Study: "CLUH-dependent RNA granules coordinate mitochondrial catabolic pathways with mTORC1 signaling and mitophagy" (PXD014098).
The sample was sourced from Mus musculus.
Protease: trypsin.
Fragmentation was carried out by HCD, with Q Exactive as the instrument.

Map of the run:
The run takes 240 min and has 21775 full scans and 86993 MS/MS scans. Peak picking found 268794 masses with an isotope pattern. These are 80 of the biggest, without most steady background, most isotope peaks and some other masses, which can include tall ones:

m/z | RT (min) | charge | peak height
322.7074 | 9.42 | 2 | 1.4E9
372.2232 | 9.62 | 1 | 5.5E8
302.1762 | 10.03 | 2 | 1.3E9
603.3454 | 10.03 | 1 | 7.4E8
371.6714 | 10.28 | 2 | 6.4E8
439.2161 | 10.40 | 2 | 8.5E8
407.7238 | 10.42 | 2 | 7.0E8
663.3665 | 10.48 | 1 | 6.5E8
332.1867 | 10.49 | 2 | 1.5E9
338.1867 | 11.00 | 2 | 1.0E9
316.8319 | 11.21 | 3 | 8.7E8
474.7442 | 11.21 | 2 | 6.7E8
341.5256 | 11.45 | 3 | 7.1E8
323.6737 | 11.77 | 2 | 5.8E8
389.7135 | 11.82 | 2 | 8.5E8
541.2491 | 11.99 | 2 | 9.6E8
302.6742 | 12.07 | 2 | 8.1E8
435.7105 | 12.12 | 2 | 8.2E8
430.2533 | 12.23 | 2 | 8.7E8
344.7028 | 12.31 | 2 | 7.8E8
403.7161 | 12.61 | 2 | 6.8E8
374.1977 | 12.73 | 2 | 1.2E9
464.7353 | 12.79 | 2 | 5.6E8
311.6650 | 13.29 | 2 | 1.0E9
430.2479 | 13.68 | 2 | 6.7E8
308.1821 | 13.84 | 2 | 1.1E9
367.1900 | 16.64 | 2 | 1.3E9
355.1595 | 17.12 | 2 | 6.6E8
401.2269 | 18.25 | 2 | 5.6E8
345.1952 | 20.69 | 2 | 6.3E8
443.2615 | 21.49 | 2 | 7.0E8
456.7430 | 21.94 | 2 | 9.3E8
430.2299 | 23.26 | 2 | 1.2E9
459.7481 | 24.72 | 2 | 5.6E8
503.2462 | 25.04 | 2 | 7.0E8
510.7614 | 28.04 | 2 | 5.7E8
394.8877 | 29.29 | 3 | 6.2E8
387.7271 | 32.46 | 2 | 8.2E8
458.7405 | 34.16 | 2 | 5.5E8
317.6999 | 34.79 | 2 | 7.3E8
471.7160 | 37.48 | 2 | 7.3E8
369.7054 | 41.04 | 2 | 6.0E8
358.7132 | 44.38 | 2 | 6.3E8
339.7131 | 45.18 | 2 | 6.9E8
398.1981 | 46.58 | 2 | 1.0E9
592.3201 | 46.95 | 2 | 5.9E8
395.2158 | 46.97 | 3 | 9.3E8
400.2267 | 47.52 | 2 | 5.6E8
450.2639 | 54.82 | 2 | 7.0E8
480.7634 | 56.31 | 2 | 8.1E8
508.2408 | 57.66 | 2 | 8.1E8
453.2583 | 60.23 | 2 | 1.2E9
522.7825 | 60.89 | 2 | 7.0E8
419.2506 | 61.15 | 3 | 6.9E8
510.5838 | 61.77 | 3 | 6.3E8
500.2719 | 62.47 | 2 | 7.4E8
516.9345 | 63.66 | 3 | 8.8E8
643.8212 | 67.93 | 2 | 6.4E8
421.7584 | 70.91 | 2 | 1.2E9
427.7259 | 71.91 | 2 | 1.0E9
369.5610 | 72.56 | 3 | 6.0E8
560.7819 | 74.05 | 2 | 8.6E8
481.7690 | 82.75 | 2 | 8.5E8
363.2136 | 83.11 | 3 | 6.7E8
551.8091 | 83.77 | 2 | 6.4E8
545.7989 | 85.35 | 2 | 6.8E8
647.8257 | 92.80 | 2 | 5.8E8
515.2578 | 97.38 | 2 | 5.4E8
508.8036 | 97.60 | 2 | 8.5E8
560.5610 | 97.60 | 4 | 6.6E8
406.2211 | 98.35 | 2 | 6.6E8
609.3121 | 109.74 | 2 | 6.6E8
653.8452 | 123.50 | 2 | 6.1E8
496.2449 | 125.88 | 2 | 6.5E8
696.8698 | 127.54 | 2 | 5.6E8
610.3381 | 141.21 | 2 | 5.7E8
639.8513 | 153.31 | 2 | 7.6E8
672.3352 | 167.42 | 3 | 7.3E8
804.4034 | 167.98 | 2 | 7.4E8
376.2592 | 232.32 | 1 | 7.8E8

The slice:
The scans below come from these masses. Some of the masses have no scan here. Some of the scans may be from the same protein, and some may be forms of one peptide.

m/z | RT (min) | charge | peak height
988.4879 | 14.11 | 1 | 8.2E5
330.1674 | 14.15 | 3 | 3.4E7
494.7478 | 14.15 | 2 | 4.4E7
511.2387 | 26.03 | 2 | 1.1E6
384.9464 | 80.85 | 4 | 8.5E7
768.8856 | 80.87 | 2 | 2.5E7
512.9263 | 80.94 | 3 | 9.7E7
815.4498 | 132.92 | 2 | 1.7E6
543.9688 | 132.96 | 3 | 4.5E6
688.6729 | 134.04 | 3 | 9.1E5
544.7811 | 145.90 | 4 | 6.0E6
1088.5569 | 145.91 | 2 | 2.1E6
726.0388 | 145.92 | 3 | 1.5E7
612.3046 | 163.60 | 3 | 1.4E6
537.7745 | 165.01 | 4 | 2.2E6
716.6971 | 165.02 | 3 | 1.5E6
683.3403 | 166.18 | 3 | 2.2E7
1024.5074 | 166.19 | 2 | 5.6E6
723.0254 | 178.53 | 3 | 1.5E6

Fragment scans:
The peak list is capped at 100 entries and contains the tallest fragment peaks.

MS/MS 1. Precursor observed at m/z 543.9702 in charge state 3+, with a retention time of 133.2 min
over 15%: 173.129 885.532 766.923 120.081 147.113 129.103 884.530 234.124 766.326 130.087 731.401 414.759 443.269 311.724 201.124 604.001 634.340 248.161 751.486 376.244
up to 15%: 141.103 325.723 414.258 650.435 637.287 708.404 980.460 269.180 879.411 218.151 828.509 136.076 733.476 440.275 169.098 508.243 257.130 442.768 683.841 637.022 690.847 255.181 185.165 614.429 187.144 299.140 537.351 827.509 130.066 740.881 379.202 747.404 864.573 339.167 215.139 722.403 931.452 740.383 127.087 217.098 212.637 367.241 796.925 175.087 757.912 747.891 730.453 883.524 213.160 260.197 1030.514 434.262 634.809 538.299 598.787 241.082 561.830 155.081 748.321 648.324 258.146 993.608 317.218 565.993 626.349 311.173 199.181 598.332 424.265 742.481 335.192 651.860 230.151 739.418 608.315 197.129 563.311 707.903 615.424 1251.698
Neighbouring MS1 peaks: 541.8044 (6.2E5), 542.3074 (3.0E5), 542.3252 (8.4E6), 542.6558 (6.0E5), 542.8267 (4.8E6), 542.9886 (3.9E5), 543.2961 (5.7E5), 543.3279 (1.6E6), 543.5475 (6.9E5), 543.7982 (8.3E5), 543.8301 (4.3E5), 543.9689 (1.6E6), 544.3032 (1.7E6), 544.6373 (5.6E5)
Interpretation: PAVRLITLEEEMTK (0.99)
Ion assignments: 766.923 y13^2; 147.113 y1; 129.103 y1-H2O; 766.326 y6; 130.087 y1-NH3; 731.401 y12^2; 248.161 y2; 751.486 b7; 376.244 b7^2; 141.103 a2; 325.723 b6^2; 650.435 b6; 637.287 y5; 980.460 y8; 269.180 b5^2; 879.411 y7; 733.476 b7-H2O; 169.098 b2; 508.243 y4; 537.351 b5; 379.202 y3; 864.573 b8; 722.403 y12-H2O^2; 212.637 b4^2; 367.241 b7-H2O^2; 757.912 y13-H2O^2; 538.299 prec-NH3^3; 561.830 b10^2; 748.321 y6-H2O; 993.608 b9; 626.349 b11^2; 424.265 b4; 230.151 y2-H2O; 1251.698 b11

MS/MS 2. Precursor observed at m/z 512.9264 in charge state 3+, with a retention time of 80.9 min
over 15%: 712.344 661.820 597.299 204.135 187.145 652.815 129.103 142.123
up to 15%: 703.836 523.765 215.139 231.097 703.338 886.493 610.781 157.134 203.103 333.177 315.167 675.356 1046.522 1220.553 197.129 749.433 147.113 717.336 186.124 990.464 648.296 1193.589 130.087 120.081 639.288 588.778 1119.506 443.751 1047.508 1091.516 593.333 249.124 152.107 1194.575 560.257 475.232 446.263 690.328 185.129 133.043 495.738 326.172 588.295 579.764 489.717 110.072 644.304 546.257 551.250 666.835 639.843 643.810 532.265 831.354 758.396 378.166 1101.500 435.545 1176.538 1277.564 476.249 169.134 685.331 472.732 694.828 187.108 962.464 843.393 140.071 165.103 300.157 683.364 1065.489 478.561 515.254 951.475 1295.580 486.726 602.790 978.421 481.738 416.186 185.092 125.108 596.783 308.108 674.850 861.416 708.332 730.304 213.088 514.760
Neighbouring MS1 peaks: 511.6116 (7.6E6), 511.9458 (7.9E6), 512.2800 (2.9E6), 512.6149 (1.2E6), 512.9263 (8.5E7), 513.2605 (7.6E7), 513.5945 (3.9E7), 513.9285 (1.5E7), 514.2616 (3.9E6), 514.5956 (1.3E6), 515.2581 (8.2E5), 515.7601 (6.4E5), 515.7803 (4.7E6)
Interpretation: ITEFC(cam)HRFLEGK (0.99)
Ion assignments: 712.344 y11^2; 661.820 y10^2; 597.299 y9^2; 204.135 y2; 187.145 a2; 652.815 y10-H2O^2; 129.103 y1-H2O; 703.836 y11-NH3^2; 523.765 y8^2; 215.139 b2; 231.097 internal TE; 703.338 y11-H2O^2; 886.493 y7; 203.103 internal TE-CO; 333.177 y3; 315.167 y3-H2O; 1046.522 y8; 197.129 b2-H2O; 749.433 y6; 147.113 y1; 186.124 y2-H2O; 1193.589 y9; 130.087 y1-NH3; 120.081 imm F; 443.751 y7^2; 1091.516 b8; 593.333 y5; 475.232 y11^3; 446.263 y4; 133.043 imm C(cam); 326.172 b3-H2O; 588.295 y9-H2O^2; 110.072 imm H; 546.257 b8^2; 378.166 internal TEF; 187.108 y2-NH3; 300.157 internal LEG; 515.254 y8-NH3^2; 308.108 internal FC(cam); 213.088 internal TE-H2O; 514.760 y8-H2O^2

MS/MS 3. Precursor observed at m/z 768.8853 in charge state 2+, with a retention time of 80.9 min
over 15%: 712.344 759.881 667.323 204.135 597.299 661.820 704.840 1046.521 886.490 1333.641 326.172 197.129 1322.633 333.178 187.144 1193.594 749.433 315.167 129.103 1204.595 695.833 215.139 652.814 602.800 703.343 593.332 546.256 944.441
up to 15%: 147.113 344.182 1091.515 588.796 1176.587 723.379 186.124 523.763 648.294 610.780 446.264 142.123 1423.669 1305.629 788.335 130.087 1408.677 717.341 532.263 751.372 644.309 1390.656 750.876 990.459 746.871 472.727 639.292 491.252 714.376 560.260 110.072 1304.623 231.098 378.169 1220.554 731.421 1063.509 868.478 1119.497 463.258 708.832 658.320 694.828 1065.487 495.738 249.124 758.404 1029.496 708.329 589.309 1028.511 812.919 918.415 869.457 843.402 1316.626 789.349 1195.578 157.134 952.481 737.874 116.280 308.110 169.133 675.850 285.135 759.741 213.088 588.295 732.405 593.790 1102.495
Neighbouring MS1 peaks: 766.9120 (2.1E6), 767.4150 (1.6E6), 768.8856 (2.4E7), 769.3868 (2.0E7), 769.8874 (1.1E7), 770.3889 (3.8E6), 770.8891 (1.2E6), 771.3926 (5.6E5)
The same neutral mass as scan 2, in a different charge state and at about the same time. Recurring here: scan 2's y6, y7, y8, y8^2, y9, y9^2, y10^2 and y11^2.
Interpretation: ITEFC(cam)HRFLEGK (0.99)
Ion assignments: 712.344 y11^2; 759.881 prec-H2O^2; 667.323 b10^2; 204.135 y2; 597.299 y9^2; 661.820 y10^2; 1046.521 y8; 886.490 y7; 1333.641 b10; 326.172 b3-H2O; 197.129 b2-H2O; 1322.633 y10; 333.178 y3; 187.144 a2; 1193.594 y9; 749.433 y6; 315.167 y3-H2O; 129.103 y1-H2O; 1204.595 b9; 695.833 b11^2; 215.139 b2; 652.814 y10-H2O^2; 602.800 b9^2; 703.343 y11-H2O^2; 593.332 y5; 546.256 b8^2; 944.441 b7; 147.113 y1; 344.182 b3; 1091.515 b8; 186.124 y2-H2O; 523.763 y8^2; 446.264 y4; 1423.669 y11; 788.335 b6; 130.087 y1-NH3; 1390.656 b11; 472.727 b7^2; 491.252 b4; 110.072 imm H; 1304.623 y10-H2O; 231.098 internal TE; 378.169 internal TEF; 731.421 y6-H2O; 1063.509 a8; 868.478 y7-H2O; 463.258 a4; 658.320 b10-H2O^2; 1029.496 y8-NH3; 1028.511 y8-H2O; 869.457 y7-NH3; 308.110 internal FC(cam); 213.088 internal TE-H2O; 588.295 y9-H2O^2; 732.405 y6-NH3; 593.790 b9-H2O^2

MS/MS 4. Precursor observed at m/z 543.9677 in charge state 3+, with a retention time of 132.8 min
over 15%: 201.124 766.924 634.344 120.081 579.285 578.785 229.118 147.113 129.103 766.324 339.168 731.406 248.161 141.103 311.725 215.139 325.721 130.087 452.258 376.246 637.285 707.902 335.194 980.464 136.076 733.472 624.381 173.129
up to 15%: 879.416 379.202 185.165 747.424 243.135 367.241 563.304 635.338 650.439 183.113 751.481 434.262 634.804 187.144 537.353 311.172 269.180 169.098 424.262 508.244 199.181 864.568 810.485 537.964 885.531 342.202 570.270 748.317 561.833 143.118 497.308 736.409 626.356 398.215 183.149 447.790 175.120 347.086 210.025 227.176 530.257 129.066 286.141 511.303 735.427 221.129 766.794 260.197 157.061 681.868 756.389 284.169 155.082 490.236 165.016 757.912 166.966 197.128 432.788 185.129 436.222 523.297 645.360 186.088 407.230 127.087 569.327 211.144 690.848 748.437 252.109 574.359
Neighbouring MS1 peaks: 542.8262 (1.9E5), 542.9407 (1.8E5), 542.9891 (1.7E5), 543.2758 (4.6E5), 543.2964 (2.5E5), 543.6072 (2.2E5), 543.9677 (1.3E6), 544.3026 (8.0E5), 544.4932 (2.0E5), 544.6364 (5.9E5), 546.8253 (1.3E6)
The same precursor as scan 1 and at about the same time. The peaks in common include that scan's y3, y4, y5, y6, y7, y8, y12^2 and y13^2.
Interpretation: PAVRLITLEEEMTK (0.99)
Ion assignments: 766.924 y13^2; 147.113 y1; 129.103 y1-H2O; 766.324 y6; 731.406 y12^2; 248.161 y2; 141.103 a2; 325.721 b6^2; 130.087 y1-NH3; 376.246 b7^2; 637.285 y5; 980.464 y8; 733.472 b7-H2O; 879.416 y7; 379.202 y3; 367.241 b7-H2O^2; 650.439 b6; 751.481 b7; 537.353 b5; 269.180 b5^2; 169.098 b2; 508.244 y4; 864.568 b8; 537.964 prec-H2O^3; 748.317 y6-H2O; 561.833 b10^2; 497.308 b9^2; 626.356 b11^2; 681.868 y11^2; 490.236 y4-H2O; 757.912 y13-H2O^2; 432.788 b8^2

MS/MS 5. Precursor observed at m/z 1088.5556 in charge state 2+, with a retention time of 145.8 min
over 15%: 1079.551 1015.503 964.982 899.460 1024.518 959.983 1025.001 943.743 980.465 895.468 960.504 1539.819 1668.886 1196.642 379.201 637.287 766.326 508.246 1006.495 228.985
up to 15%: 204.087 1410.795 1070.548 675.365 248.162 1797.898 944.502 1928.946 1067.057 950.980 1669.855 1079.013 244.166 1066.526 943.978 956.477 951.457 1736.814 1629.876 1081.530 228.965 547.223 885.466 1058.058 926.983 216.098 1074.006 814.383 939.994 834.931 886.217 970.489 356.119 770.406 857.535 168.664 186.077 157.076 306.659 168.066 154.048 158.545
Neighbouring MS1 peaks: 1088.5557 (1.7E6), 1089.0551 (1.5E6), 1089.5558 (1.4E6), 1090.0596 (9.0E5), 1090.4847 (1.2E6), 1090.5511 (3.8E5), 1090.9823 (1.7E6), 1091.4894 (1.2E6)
Against scan 1, this peptide measures about 546.21 Da heavier. Recurring here: that scan's y2, y3, y4, y5, y6 and y8. Moved by the same mass, divided by the ion's charge: scan 1's b4 to 970.489 (b8 here), b6 to 1196.642 (b10 here), b8 to 1410.795 (b12 here), b9 to 1539.819 (b13 here), b10^2 to 834.931 (b14^2 here).
Interpretation: KEEC(cam)PAVRLITLEEEMTK (0.99)
Ion assignments: 1079.551 prec-H2O^2; 1015.503 b17^2; 964.982 b16^2; 899.460 b15^2; 1024.518 y17^2; 959.983 y16^2; 980.465 y8; 895.468 y15^2; 1539.819 b13; 1668.886 b14; 1196.642 b10; 379.201 y3; 637.287 y5; 766.326 y6; 508.246 y4; 1006.495 b17-H2O^2; 1410.795 b12; 248.162 y2; 1797.898 b15; 1928.946 b16; 950.980 y16-H2O^2; 1066.526 b9-NH3; 956.477 b16-NH3^2; 951.457 y16-NH3^2; 1629.876 y14; 547.223 b4; 814.383 b7; 834.931 b14^2; 970.489 b8; 770.406 b13^2

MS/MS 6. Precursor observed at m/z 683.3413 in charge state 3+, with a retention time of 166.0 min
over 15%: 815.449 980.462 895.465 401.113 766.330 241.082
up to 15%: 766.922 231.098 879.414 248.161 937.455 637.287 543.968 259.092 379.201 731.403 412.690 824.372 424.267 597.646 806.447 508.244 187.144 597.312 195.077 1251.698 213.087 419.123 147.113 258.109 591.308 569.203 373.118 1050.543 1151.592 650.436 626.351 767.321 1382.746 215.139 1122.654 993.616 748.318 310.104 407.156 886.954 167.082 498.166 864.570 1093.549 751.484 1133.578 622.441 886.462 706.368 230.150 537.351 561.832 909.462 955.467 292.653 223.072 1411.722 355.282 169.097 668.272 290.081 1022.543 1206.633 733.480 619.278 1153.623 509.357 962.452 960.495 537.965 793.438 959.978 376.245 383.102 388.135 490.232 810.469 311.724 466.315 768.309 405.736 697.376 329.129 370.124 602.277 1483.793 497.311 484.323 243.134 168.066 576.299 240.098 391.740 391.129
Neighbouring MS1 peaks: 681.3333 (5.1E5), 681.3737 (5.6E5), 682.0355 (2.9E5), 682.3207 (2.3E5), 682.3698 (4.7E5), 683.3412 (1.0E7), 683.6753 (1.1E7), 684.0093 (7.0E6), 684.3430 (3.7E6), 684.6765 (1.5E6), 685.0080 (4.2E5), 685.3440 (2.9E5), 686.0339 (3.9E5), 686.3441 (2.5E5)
Against scan 5, the neutral mass is about 128.09 Da lighter. The peaks in common include scan 5's y2, y3, y4, y5, y6, y8, y15^2 and y16^2. Shifted by that mass, divided by the ion's charge: that scan's b4 to 419.123 (b3 here), b13 to 1411.722 (b12 here), b13^2 to 706.368 (b12^2 here).
Interpretation: EEC(cam)PAVRLITLEEEMTK (0.99)
Ion assignments: 815.449 y14^2; 980.462 y8; 895.465 y15^2; 401.113 b3-H2O; 766.330 y6; 241.082 b2-H2O; 766.922 y13^2; 231.098 a2; 879.414 y7; 248.161 y2; 937.455 b8-H2O; 637.287 y5; 543.968 y14^3; 259.092 b2; 379.201 y3; 731.403 y12^2; 412.690 b7-H2O^2; 824.372 b7-H2O; 424.267 internal PAVR; 597.646 y15^3 isotope; 806.447 y14-H2O^2; 508.244 y4; 187.144 internal IT-CO; 597.312 y15^3; 419.123 b3; 147.113 y1; 569.203 b5-H2O; 1050.543 b9-H2O; 1151.592 b10-H2O; 650.436 internal PAVRLI; 215.139 internal IT; 748.318 y6-H2O; 886.954 y15-NH3^2; 498.166 b4-H2O; 1093.549 y9; 886.462 y15-H2O^2; 706.368 b12^2; 230.150 y2-H2O; 537.351 internal PAVRL; 955.467 b8; 1411.722 b12; 169.097 internal PA; 668.272 b6-H2O; 290.081 internal EC(cam); 1206.633 y10; 619.278 y5-H2O; 962.452 y8-H2O; 959.978 y16^2; 388.135 internal EEE; 490.232 y4-H2O; 329.129 internal C(cam)PA; 370.124 internal EEE-H2O; 484.323 internal RLIT; 243.134 internal LE; 576.299 b10-H2O^2; 391.129 a3

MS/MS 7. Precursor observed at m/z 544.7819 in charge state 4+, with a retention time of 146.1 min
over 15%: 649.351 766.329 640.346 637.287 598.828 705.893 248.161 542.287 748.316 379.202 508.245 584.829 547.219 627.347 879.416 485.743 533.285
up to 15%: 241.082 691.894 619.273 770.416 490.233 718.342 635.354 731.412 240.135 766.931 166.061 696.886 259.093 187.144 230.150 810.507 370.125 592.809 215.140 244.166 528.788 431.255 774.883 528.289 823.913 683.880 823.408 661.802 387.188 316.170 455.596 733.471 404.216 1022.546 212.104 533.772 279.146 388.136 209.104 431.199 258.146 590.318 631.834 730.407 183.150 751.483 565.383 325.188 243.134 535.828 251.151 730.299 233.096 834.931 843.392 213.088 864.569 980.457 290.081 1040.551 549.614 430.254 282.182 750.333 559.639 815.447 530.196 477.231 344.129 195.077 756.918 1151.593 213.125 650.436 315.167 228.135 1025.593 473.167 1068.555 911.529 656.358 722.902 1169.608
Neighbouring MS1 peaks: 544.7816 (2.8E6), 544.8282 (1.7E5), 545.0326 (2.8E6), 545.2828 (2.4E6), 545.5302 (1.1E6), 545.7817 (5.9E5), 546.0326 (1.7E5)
The same neutral mass as scan 5, at another charge and at about the same time. Recurring here: scan 5's b13^2, b14^2, y2, y3, y4, y5, y6 and y8.
Interpretation: KEEC(cam)PAVRLITLEEEMTK (0.99)
Ion assignments: 649.351 b11^2; 766.329 y6; 640.346 b11-H2O^2; 637.287 y5; 598.828 b10^2; 705.893 b12^2; 248.161 y2; 542.287 b9^2; 748.316 y6-H2O; 379.202 y3; 508.245 y4; 547.219 b4; 879.416 y7; 485.743 b8^2; 533.285 b9-H2O^2; 241.082 internal EE-H2O; 619.273 y5-H2O; 770.416 b13^2; 490.233 y4-H2O; 240.135 b2-H2O; 696.886 b12-H2O^2; 259.093 internal EE; 187.144 internal IT-CO; 230.150 a2; 370.125 internal EEE-H2O; 215.140 internal IT; 387.188 b3; 533.772 b9-NH3^2; 388.136 internal EEE; 258.146 b2; 590.318 b10-NH3^2; 243.134 internal LE; 233.096 internal MT; 834.931 b14^2; 980.457 y8; 290.081 internal EC(cam); 815.447 y14^2; 530.196 b4-NH3; 477.231 b8-NH3^2; 650.436 internal PAVRLI

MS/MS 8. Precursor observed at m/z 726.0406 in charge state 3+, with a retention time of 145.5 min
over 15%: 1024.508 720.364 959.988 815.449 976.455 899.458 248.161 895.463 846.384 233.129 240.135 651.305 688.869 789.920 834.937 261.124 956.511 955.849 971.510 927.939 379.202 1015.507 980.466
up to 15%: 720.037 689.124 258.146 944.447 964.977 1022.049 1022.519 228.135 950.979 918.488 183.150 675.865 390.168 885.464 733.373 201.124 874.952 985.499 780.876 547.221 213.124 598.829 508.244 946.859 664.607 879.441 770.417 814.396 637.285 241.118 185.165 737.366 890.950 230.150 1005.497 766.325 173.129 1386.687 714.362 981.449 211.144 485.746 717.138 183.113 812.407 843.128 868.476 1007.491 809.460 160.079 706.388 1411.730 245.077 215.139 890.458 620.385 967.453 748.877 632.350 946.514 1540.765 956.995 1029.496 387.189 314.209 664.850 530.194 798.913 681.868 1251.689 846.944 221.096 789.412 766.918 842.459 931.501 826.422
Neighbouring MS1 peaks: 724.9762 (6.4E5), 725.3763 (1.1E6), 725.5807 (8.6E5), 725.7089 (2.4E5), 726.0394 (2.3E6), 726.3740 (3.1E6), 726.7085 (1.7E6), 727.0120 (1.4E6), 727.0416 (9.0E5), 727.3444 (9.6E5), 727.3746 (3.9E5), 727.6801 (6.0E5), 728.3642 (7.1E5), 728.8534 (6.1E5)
The same neutral mass as scan 7, in a different charge state. Shared peaks include scan 7's b14^2, y2, y3, y4, y5, y6, y8 and y14^2.
Interpretation: KEEC(cam)PAVRLITLEEEMTK (0.99)
Ion assignments: 1024.508 y17^2; 720.364 prec-NH3^3; 959.988 y16^2; 815.449 y14^2; 899.458 b15^2; 248.161 y2; 895.463 y15^2; 240.135 b2-H2O; 834.937 b14^2; 379.202 y3; 1015.507 b17^2; 980.466 y8; 720.037 prec-H2O^3; 258.146 b2; 964.977 b16^2; 950.979 y16-H2O^2; 547.221 b4; 598.829 b10^2; 508.244 y4; 770.417 b13^2; 637.285 y5; 241.118 b2-NH3; 890.950 b15-NH3^2; 230.150 a2; 766.325 y6; 485.746 b8^2; 215.139 internal IT; 890.458 b15-H2O^2; 387.189 b3; 530.194 b4-NH3; 681.868 y11^2; 766.918 y13^2; 826.422 b14-NH3^2

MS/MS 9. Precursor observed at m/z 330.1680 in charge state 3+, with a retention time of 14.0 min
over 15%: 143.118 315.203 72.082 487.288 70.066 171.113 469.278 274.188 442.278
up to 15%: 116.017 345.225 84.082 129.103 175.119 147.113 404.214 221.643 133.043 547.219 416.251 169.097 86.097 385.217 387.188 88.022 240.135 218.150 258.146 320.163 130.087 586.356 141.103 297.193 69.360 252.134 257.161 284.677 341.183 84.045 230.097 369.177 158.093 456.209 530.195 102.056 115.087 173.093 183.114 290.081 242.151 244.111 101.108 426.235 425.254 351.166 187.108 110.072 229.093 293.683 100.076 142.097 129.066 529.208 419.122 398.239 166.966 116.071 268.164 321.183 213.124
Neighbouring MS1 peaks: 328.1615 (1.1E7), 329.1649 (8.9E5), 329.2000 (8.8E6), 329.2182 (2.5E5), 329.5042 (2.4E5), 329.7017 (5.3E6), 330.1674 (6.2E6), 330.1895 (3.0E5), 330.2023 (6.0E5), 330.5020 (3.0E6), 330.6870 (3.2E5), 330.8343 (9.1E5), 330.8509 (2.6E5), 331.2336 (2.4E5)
Against scan 7, the neutral mass is about 1187.62 Da lighter. Recurring here: that scan's b2, b3 and b4. Shifted by that mass, divided by the ion's charge: scan 7's y14^2 to 221.643 (y4^2 here).
Interpretation: KEEC(cam)PAVR (0.99)
Ion assignments: 72.082 imm V; 70.066 imm P; 274.188 y2; 442.278 y4; 345.225 y3; 84.082 imm K-NH3; 175.119 y1; 221.643 y4^2; 133.043 imm C(cam); 547.219 b4; 387.188 b3; 240.135 b2-H2O; 258.146 b2; 257.161 y2-NH3; 84.045 imm E-H2O; 369.177 b3-H2O; 158.093 y1-NH3; 530.195 b4-NH3; 102.056 imm E; 101.108 a1; 425.254 y4-NH3; 529.208 b4-H2O; 419.122 internal EEC(cam); 268.164 internal PAV

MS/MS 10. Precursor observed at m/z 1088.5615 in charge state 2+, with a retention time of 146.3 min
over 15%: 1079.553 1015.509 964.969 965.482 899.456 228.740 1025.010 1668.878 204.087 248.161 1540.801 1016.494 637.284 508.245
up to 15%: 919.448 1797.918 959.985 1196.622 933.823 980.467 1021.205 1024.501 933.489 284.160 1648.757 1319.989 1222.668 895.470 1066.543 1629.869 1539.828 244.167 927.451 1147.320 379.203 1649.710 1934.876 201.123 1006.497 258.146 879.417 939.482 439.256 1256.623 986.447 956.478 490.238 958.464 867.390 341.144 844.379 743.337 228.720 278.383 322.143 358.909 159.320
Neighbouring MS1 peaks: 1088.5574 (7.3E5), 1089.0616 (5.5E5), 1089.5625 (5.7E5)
Same neutral mass as scan 8, in a different charge state. Recurring here: scan 8's y2, y3, y4, y5, y8, y15^2, y16^2 and y17^2.
Interpretation: KEEC(cam)PAVRLITLEEEMTK (0.90)
Ion assignments: 1079.553 prec-H2O^2; 1015.509 b17^2; 964.969 b16^2; 899.456 b15^2; 1668.878 b14; 248.161 y2; 637.284 y5; 508.245 y4; 1797.918 b15; 959.985 y16^2; 980.467 y8; 1024.501 y17^2; 895.470 y15^2; 1066.543 b9-NH3; 1629.869 y14; 1539.828 b13; 379.203 y3; 1006.497 b17-H2O^2; 258.146 b2; 879.417 y7; 956.478 b16-NH3^2; 490.238 y4-H2O

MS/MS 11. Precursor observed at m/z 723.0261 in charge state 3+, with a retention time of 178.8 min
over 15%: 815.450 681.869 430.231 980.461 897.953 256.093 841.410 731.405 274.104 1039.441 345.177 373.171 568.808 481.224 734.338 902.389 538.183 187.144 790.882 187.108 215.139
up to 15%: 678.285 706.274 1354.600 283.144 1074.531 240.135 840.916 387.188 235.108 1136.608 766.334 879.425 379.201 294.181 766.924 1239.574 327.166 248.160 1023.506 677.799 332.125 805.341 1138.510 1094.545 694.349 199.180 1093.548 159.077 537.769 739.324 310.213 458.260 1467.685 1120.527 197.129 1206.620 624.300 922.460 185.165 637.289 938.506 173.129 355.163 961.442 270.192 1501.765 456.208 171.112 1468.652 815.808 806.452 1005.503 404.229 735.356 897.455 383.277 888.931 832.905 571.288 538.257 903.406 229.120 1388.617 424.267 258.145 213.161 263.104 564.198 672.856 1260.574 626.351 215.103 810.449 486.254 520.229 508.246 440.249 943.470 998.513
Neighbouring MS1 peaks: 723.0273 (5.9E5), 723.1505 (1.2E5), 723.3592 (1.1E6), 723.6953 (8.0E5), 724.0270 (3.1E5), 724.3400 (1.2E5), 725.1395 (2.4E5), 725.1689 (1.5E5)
Compared with scan 5, the neutral mass is about 9.04 Da lighter. Recurring here: scan 5's y2, y3, y4, y5, y6 and y8. Shifted by that mass: scan 5's b4 to 538.183, b7 to 805.341, b8 to 961.442.
Interpretation: KEEC(triox)PAVRLITLEEEMTK (0.90)
Ion assignments: 815.450 y14^2; 681.869 y11^2; 980.461 y8; 731.405 y12^2; 481.224 b8^2; 538.183 b4; 706.274 b6; 1074.531 b9; 240.135 b2-H2O; 387.188 b3; 766.334 y6; 879.425 y7; 379.201 y3; 766.924 y13^2; 248.160 y2; 805.341 b7; 1094.545 y9 isotope; 1093.548 y9; 537.769 b9^2; 1206.620 y10; 637.289 y5; 961.442 b8; 806.452 y14-H2O^2; 383.277 internal RLI; 424.267 internal PAVR; 258.145 b2; 508.246 y4

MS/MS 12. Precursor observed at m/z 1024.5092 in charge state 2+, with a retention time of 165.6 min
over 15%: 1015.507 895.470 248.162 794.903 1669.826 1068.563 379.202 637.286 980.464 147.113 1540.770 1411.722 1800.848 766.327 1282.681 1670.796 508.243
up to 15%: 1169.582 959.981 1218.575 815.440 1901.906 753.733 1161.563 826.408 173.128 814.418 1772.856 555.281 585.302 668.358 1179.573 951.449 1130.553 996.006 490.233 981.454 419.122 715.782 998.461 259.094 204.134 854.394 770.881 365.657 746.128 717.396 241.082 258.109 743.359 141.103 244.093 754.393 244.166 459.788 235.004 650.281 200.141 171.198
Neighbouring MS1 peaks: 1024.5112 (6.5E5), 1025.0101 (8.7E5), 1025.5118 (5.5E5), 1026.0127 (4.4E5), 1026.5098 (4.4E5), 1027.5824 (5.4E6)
The same neutral mass as scan 6, at another charge and at about the same time. The peaks in common include scan 6's y3, y4, y5, y6, y8, y14^2, y15^2 and y16^2.
Interpretation: EEC(cam)PAVRLITLEEEMTK (0.99)
Ion assignments: 1015.507 prec-H2O^2; 895.470 y15^2; 248.162 y2; 1669.826 b14; 1068.563 b9; 379.202 y3; 637.286 y5; 980.464 y8; 147.113 y1; 1540.770 b13; 1411.722 b12; 1800.848 b15; 766.327 y6; 1282.681 b11; 508.243 y4; 1169.582 b10; 959.981 y16^2; 815.440 y14^2; 1901.906 b16; 826.408 b14-H2O^2; 1772.856 a15; 585.302 b10^2; 951.449 b16^2; 490.233 y4-H2O; 419.122 b3; 259.094 b2; 770.881 b13^2; 241.082 b2-H2O

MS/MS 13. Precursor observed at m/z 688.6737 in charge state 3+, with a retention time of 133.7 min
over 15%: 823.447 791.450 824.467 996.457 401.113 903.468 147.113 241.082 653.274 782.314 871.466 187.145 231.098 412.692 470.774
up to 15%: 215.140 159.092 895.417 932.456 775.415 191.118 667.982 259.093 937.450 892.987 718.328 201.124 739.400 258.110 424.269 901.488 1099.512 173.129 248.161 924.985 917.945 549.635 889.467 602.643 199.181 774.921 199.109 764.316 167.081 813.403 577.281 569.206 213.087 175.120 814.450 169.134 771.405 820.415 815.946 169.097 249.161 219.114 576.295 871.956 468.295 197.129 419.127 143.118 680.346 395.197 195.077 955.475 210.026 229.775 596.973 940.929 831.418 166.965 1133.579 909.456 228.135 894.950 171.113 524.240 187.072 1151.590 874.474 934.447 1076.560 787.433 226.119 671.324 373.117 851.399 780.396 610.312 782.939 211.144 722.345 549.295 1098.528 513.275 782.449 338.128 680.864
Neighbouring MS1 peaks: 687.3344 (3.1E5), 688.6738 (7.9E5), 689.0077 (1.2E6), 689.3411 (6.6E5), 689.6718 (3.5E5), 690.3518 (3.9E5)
Compared with scan 12, this peptide measures about 16.00 Da heavier. Shared peaks include scan 12's b2, b3, y1 and y2. Moved by the same mass, divided by the ion's charge: scan 12's y3 to 395.197, y4 to 524.240, y8 to 996.457, y14^2 to 823.447, y15^2 to 903.468.
Interpretation: EEC(cam)PAVRLITLEEEM(ox)TK (0.99)
Ion assignments: 823.447 y14^2; 791.450 y14-CH4SO^2; 996.457 y8; 401.113 b3-H2O; 903.468 y15^2; 147.113 y1; 241.082 b2-H2O; 871.466 y15-CH4SO^2; 187.145 internal IT-CO; 231.098 a2; 412.692 b7-H2O^2; 215.140 internal IT; 895.417 y7; 932.456 y8-CH4SO; 259.093 b2; 718.328 y6-CH4SO; 739.400 y12^2; 424.269 internal PAVR; 248.161 y2; 602.643 y15^3; 774.921 y13^2; 764.316 y6-H2O; 569.206 b5-H2O; 814.450 y14-H2O^2; 169.097 internal PA; 576.295 b10-H2O^2; 197.129 internal IT-H2O; 419.127 b3; 143.118 internal AV-CO; 395.197 y3; 955.475 b8; 831.418 y7-CH4SO; 894.950 y15-NH3^2; 171.113 internal AV; 524.240 y4; 1151.590 b10-H2O; 680.864 y11-H2O^2

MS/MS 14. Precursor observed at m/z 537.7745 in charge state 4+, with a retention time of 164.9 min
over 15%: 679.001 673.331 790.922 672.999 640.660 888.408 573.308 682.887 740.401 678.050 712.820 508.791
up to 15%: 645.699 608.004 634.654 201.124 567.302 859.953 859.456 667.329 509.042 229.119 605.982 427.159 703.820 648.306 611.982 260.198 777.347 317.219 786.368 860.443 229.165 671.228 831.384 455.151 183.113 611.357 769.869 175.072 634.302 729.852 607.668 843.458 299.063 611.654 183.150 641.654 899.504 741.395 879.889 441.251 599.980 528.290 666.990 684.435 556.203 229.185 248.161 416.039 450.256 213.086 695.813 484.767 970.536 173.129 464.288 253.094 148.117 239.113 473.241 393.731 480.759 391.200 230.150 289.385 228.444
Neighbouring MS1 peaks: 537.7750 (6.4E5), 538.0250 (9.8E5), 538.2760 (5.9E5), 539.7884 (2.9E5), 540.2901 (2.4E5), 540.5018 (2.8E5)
Interpretation: IDSDHTDNQRILEFFGLK (0.99)
Ion assignments: 679.001 y17^3; 790.922 y13^2; 640.660 y16^3; 573.308 y14^3; 682.887 y11^2; 740.401 y6; 201.124 a2; 859.953 y14^2 isotope; 859.456 y14^2; 229.119 b2; 648.306 b11^2; 260.198 y2; 317.219 y3; 455.151 internal DSDH; 611.357 y5; 611.654 y15^3; 464.288 y4; 253.094 internal DH; 239.113 internal HT

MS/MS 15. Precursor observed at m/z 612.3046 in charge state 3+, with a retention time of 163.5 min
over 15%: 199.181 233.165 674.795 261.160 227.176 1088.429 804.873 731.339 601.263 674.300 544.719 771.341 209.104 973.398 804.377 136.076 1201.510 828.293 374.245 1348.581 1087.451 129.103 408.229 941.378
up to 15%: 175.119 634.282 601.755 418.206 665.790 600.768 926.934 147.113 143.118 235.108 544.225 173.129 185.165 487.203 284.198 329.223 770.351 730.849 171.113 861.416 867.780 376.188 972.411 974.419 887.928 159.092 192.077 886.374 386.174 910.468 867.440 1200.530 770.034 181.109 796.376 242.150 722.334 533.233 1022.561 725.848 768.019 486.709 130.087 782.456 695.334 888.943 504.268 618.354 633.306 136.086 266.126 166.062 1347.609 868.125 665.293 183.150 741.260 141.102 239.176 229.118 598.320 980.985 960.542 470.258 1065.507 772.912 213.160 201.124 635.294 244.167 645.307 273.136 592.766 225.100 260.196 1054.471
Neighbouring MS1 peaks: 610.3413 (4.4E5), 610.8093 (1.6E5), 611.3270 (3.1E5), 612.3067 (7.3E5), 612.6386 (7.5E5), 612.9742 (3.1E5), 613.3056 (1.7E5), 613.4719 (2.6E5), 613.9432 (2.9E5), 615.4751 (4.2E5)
Interpretation: ILFIFIDSDHTDNQ(deam)R (0.90); or ILFIFIDSDHTDN(deam)QR (0.10)
Same sequence; the site is what is uncertain.
Ion assignments for the leading candidate: 199.181 a2; 233.165 internal LF-CO; 674.795 y11^2; 261.160 internal LF; 227.176 b2; 1088.429 y9; 804.873 y13^2; 731.339 y12^2; 601.263 y10^2; 544.719 y9^2; 771.341 y6; 973.398 y8; 1201.510 y10; 374.245 b3; 1348.581 y11; 408.229 internal FIF; 175.119 y1; 634.282 y5; 418.206 y3; 665.790 y11-H2O^2; 487.203 y8^2; 861.416 y14^2; 376.188 internal FID; 886.374 y7; 386.174 y6^2; 722.334 y12-H2O^2; 533.233 y4; 229.118 internal ID; 201.124 internal ID-CO

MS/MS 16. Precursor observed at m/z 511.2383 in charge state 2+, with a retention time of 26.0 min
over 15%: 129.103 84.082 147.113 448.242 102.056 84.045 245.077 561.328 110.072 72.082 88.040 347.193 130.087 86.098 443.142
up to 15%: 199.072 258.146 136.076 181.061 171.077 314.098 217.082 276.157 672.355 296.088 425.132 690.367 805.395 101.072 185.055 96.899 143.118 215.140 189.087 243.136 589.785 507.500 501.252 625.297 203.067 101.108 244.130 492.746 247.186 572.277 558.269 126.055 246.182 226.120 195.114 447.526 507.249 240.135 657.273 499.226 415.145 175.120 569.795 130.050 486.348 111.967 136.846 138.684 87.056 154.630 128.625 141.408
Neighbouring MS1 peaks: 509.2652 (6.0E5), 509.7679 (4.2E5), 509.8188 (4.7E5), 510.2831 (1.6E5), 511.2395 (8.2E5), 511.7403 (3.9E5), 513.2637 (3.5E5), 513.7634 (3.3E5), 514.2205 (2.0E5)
Interpretation: ESDELTAEK (0.99)
Ion assignments: 129.103 y1-H2O; 84.082 imm K-NH3; 147.113 y1; 448.242 y4; 102.056 a1; 84.045 imm E-H2O; 245.077 internal DE; 561.328 y5; 88.040 imm D; 347.193 y3; 130.087 y1-NH3; 86.098 imm L/I; 443.142 b4-H2O; 199.072 b2-H2O; 258.146 y2-H2O; 314.098 b3-H2O; 217.082 b2; 276.157 y2; 672.355 y6-H2O; 690.367 y6; 805.395 y7; 185.055 internal SD-H2O; 215.140 internal LT; 189.087 a2; 243.136 internal EL; 203.067 internal SD; 101.108 imm K; 657.273 b6-H2O

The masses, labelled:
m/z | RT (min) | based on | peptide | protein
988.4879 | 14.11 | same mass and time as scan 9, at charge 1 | KEEC(cam)PAVR | P4hb
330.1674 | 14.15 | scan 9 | KEEC(cam)PAVR | P4hb
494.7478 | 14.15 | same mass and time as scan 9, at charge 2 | KEEC(cam)PAVR | P4hb
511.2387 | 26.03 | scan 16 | ESDELTAEK | P4hb
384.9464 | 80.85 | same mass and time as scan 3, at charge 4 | ITEFC(cam)HRFLEGK | P4hb
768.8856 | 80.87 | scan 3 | ITEFC(cam)HRFLEGK | P4hb
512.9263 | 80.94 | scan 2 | ITEFC(cam)HRFLEGK | P4hb
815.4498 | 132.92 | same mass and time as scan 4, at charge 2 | PAVRLITLEEEMTK | P4hb
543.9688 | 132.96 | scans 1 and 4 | PAVRLITLEEEMTK | P4hb
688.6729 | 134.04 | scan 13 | EEC(cam)PAVRLITLEEEM(ox)TK | P4hb
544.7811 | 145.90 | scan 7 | KEEC(cam)PAVRLITLEEEMTK | P4hb
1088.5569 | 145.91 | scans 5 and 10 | KEEC(cam)PAVRLITLEEEMTK | P4hb
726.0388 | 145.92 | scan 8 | KEEC(cam)PAVRLITLEEEMTK | P4hb
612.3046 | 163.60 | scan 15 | ILFIFIDSDHTDNQ(deam)R (site uncertain) | P4hb
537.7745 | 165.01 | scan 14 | IDSDHTDNQRILEFFGLK | P4hb
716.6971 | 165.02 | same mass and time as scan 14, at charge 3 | IDSDHTDNQRILEFFGLK | P4hb
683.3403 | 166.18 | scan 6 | EEC(cam)PAVRLITLEEEMTK | P4hb
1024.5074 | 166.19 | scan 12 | EEC(cam)PAVRLITLEEEMTK | P4hb
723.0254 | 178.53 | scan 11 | KEEC(triox)PAVRLITLEEEMTK | P4hb

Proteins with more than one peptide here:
- Scans 1, 2, 3, 4, 5, 6, 7, 8, 9, 10, 11, 12, 13, 14, 15 and 16: 8 peptides of Protein disulfide-isomerase (P4hb, P09103). These scans cover residues 288-328 and 332-352 of its 509 residues.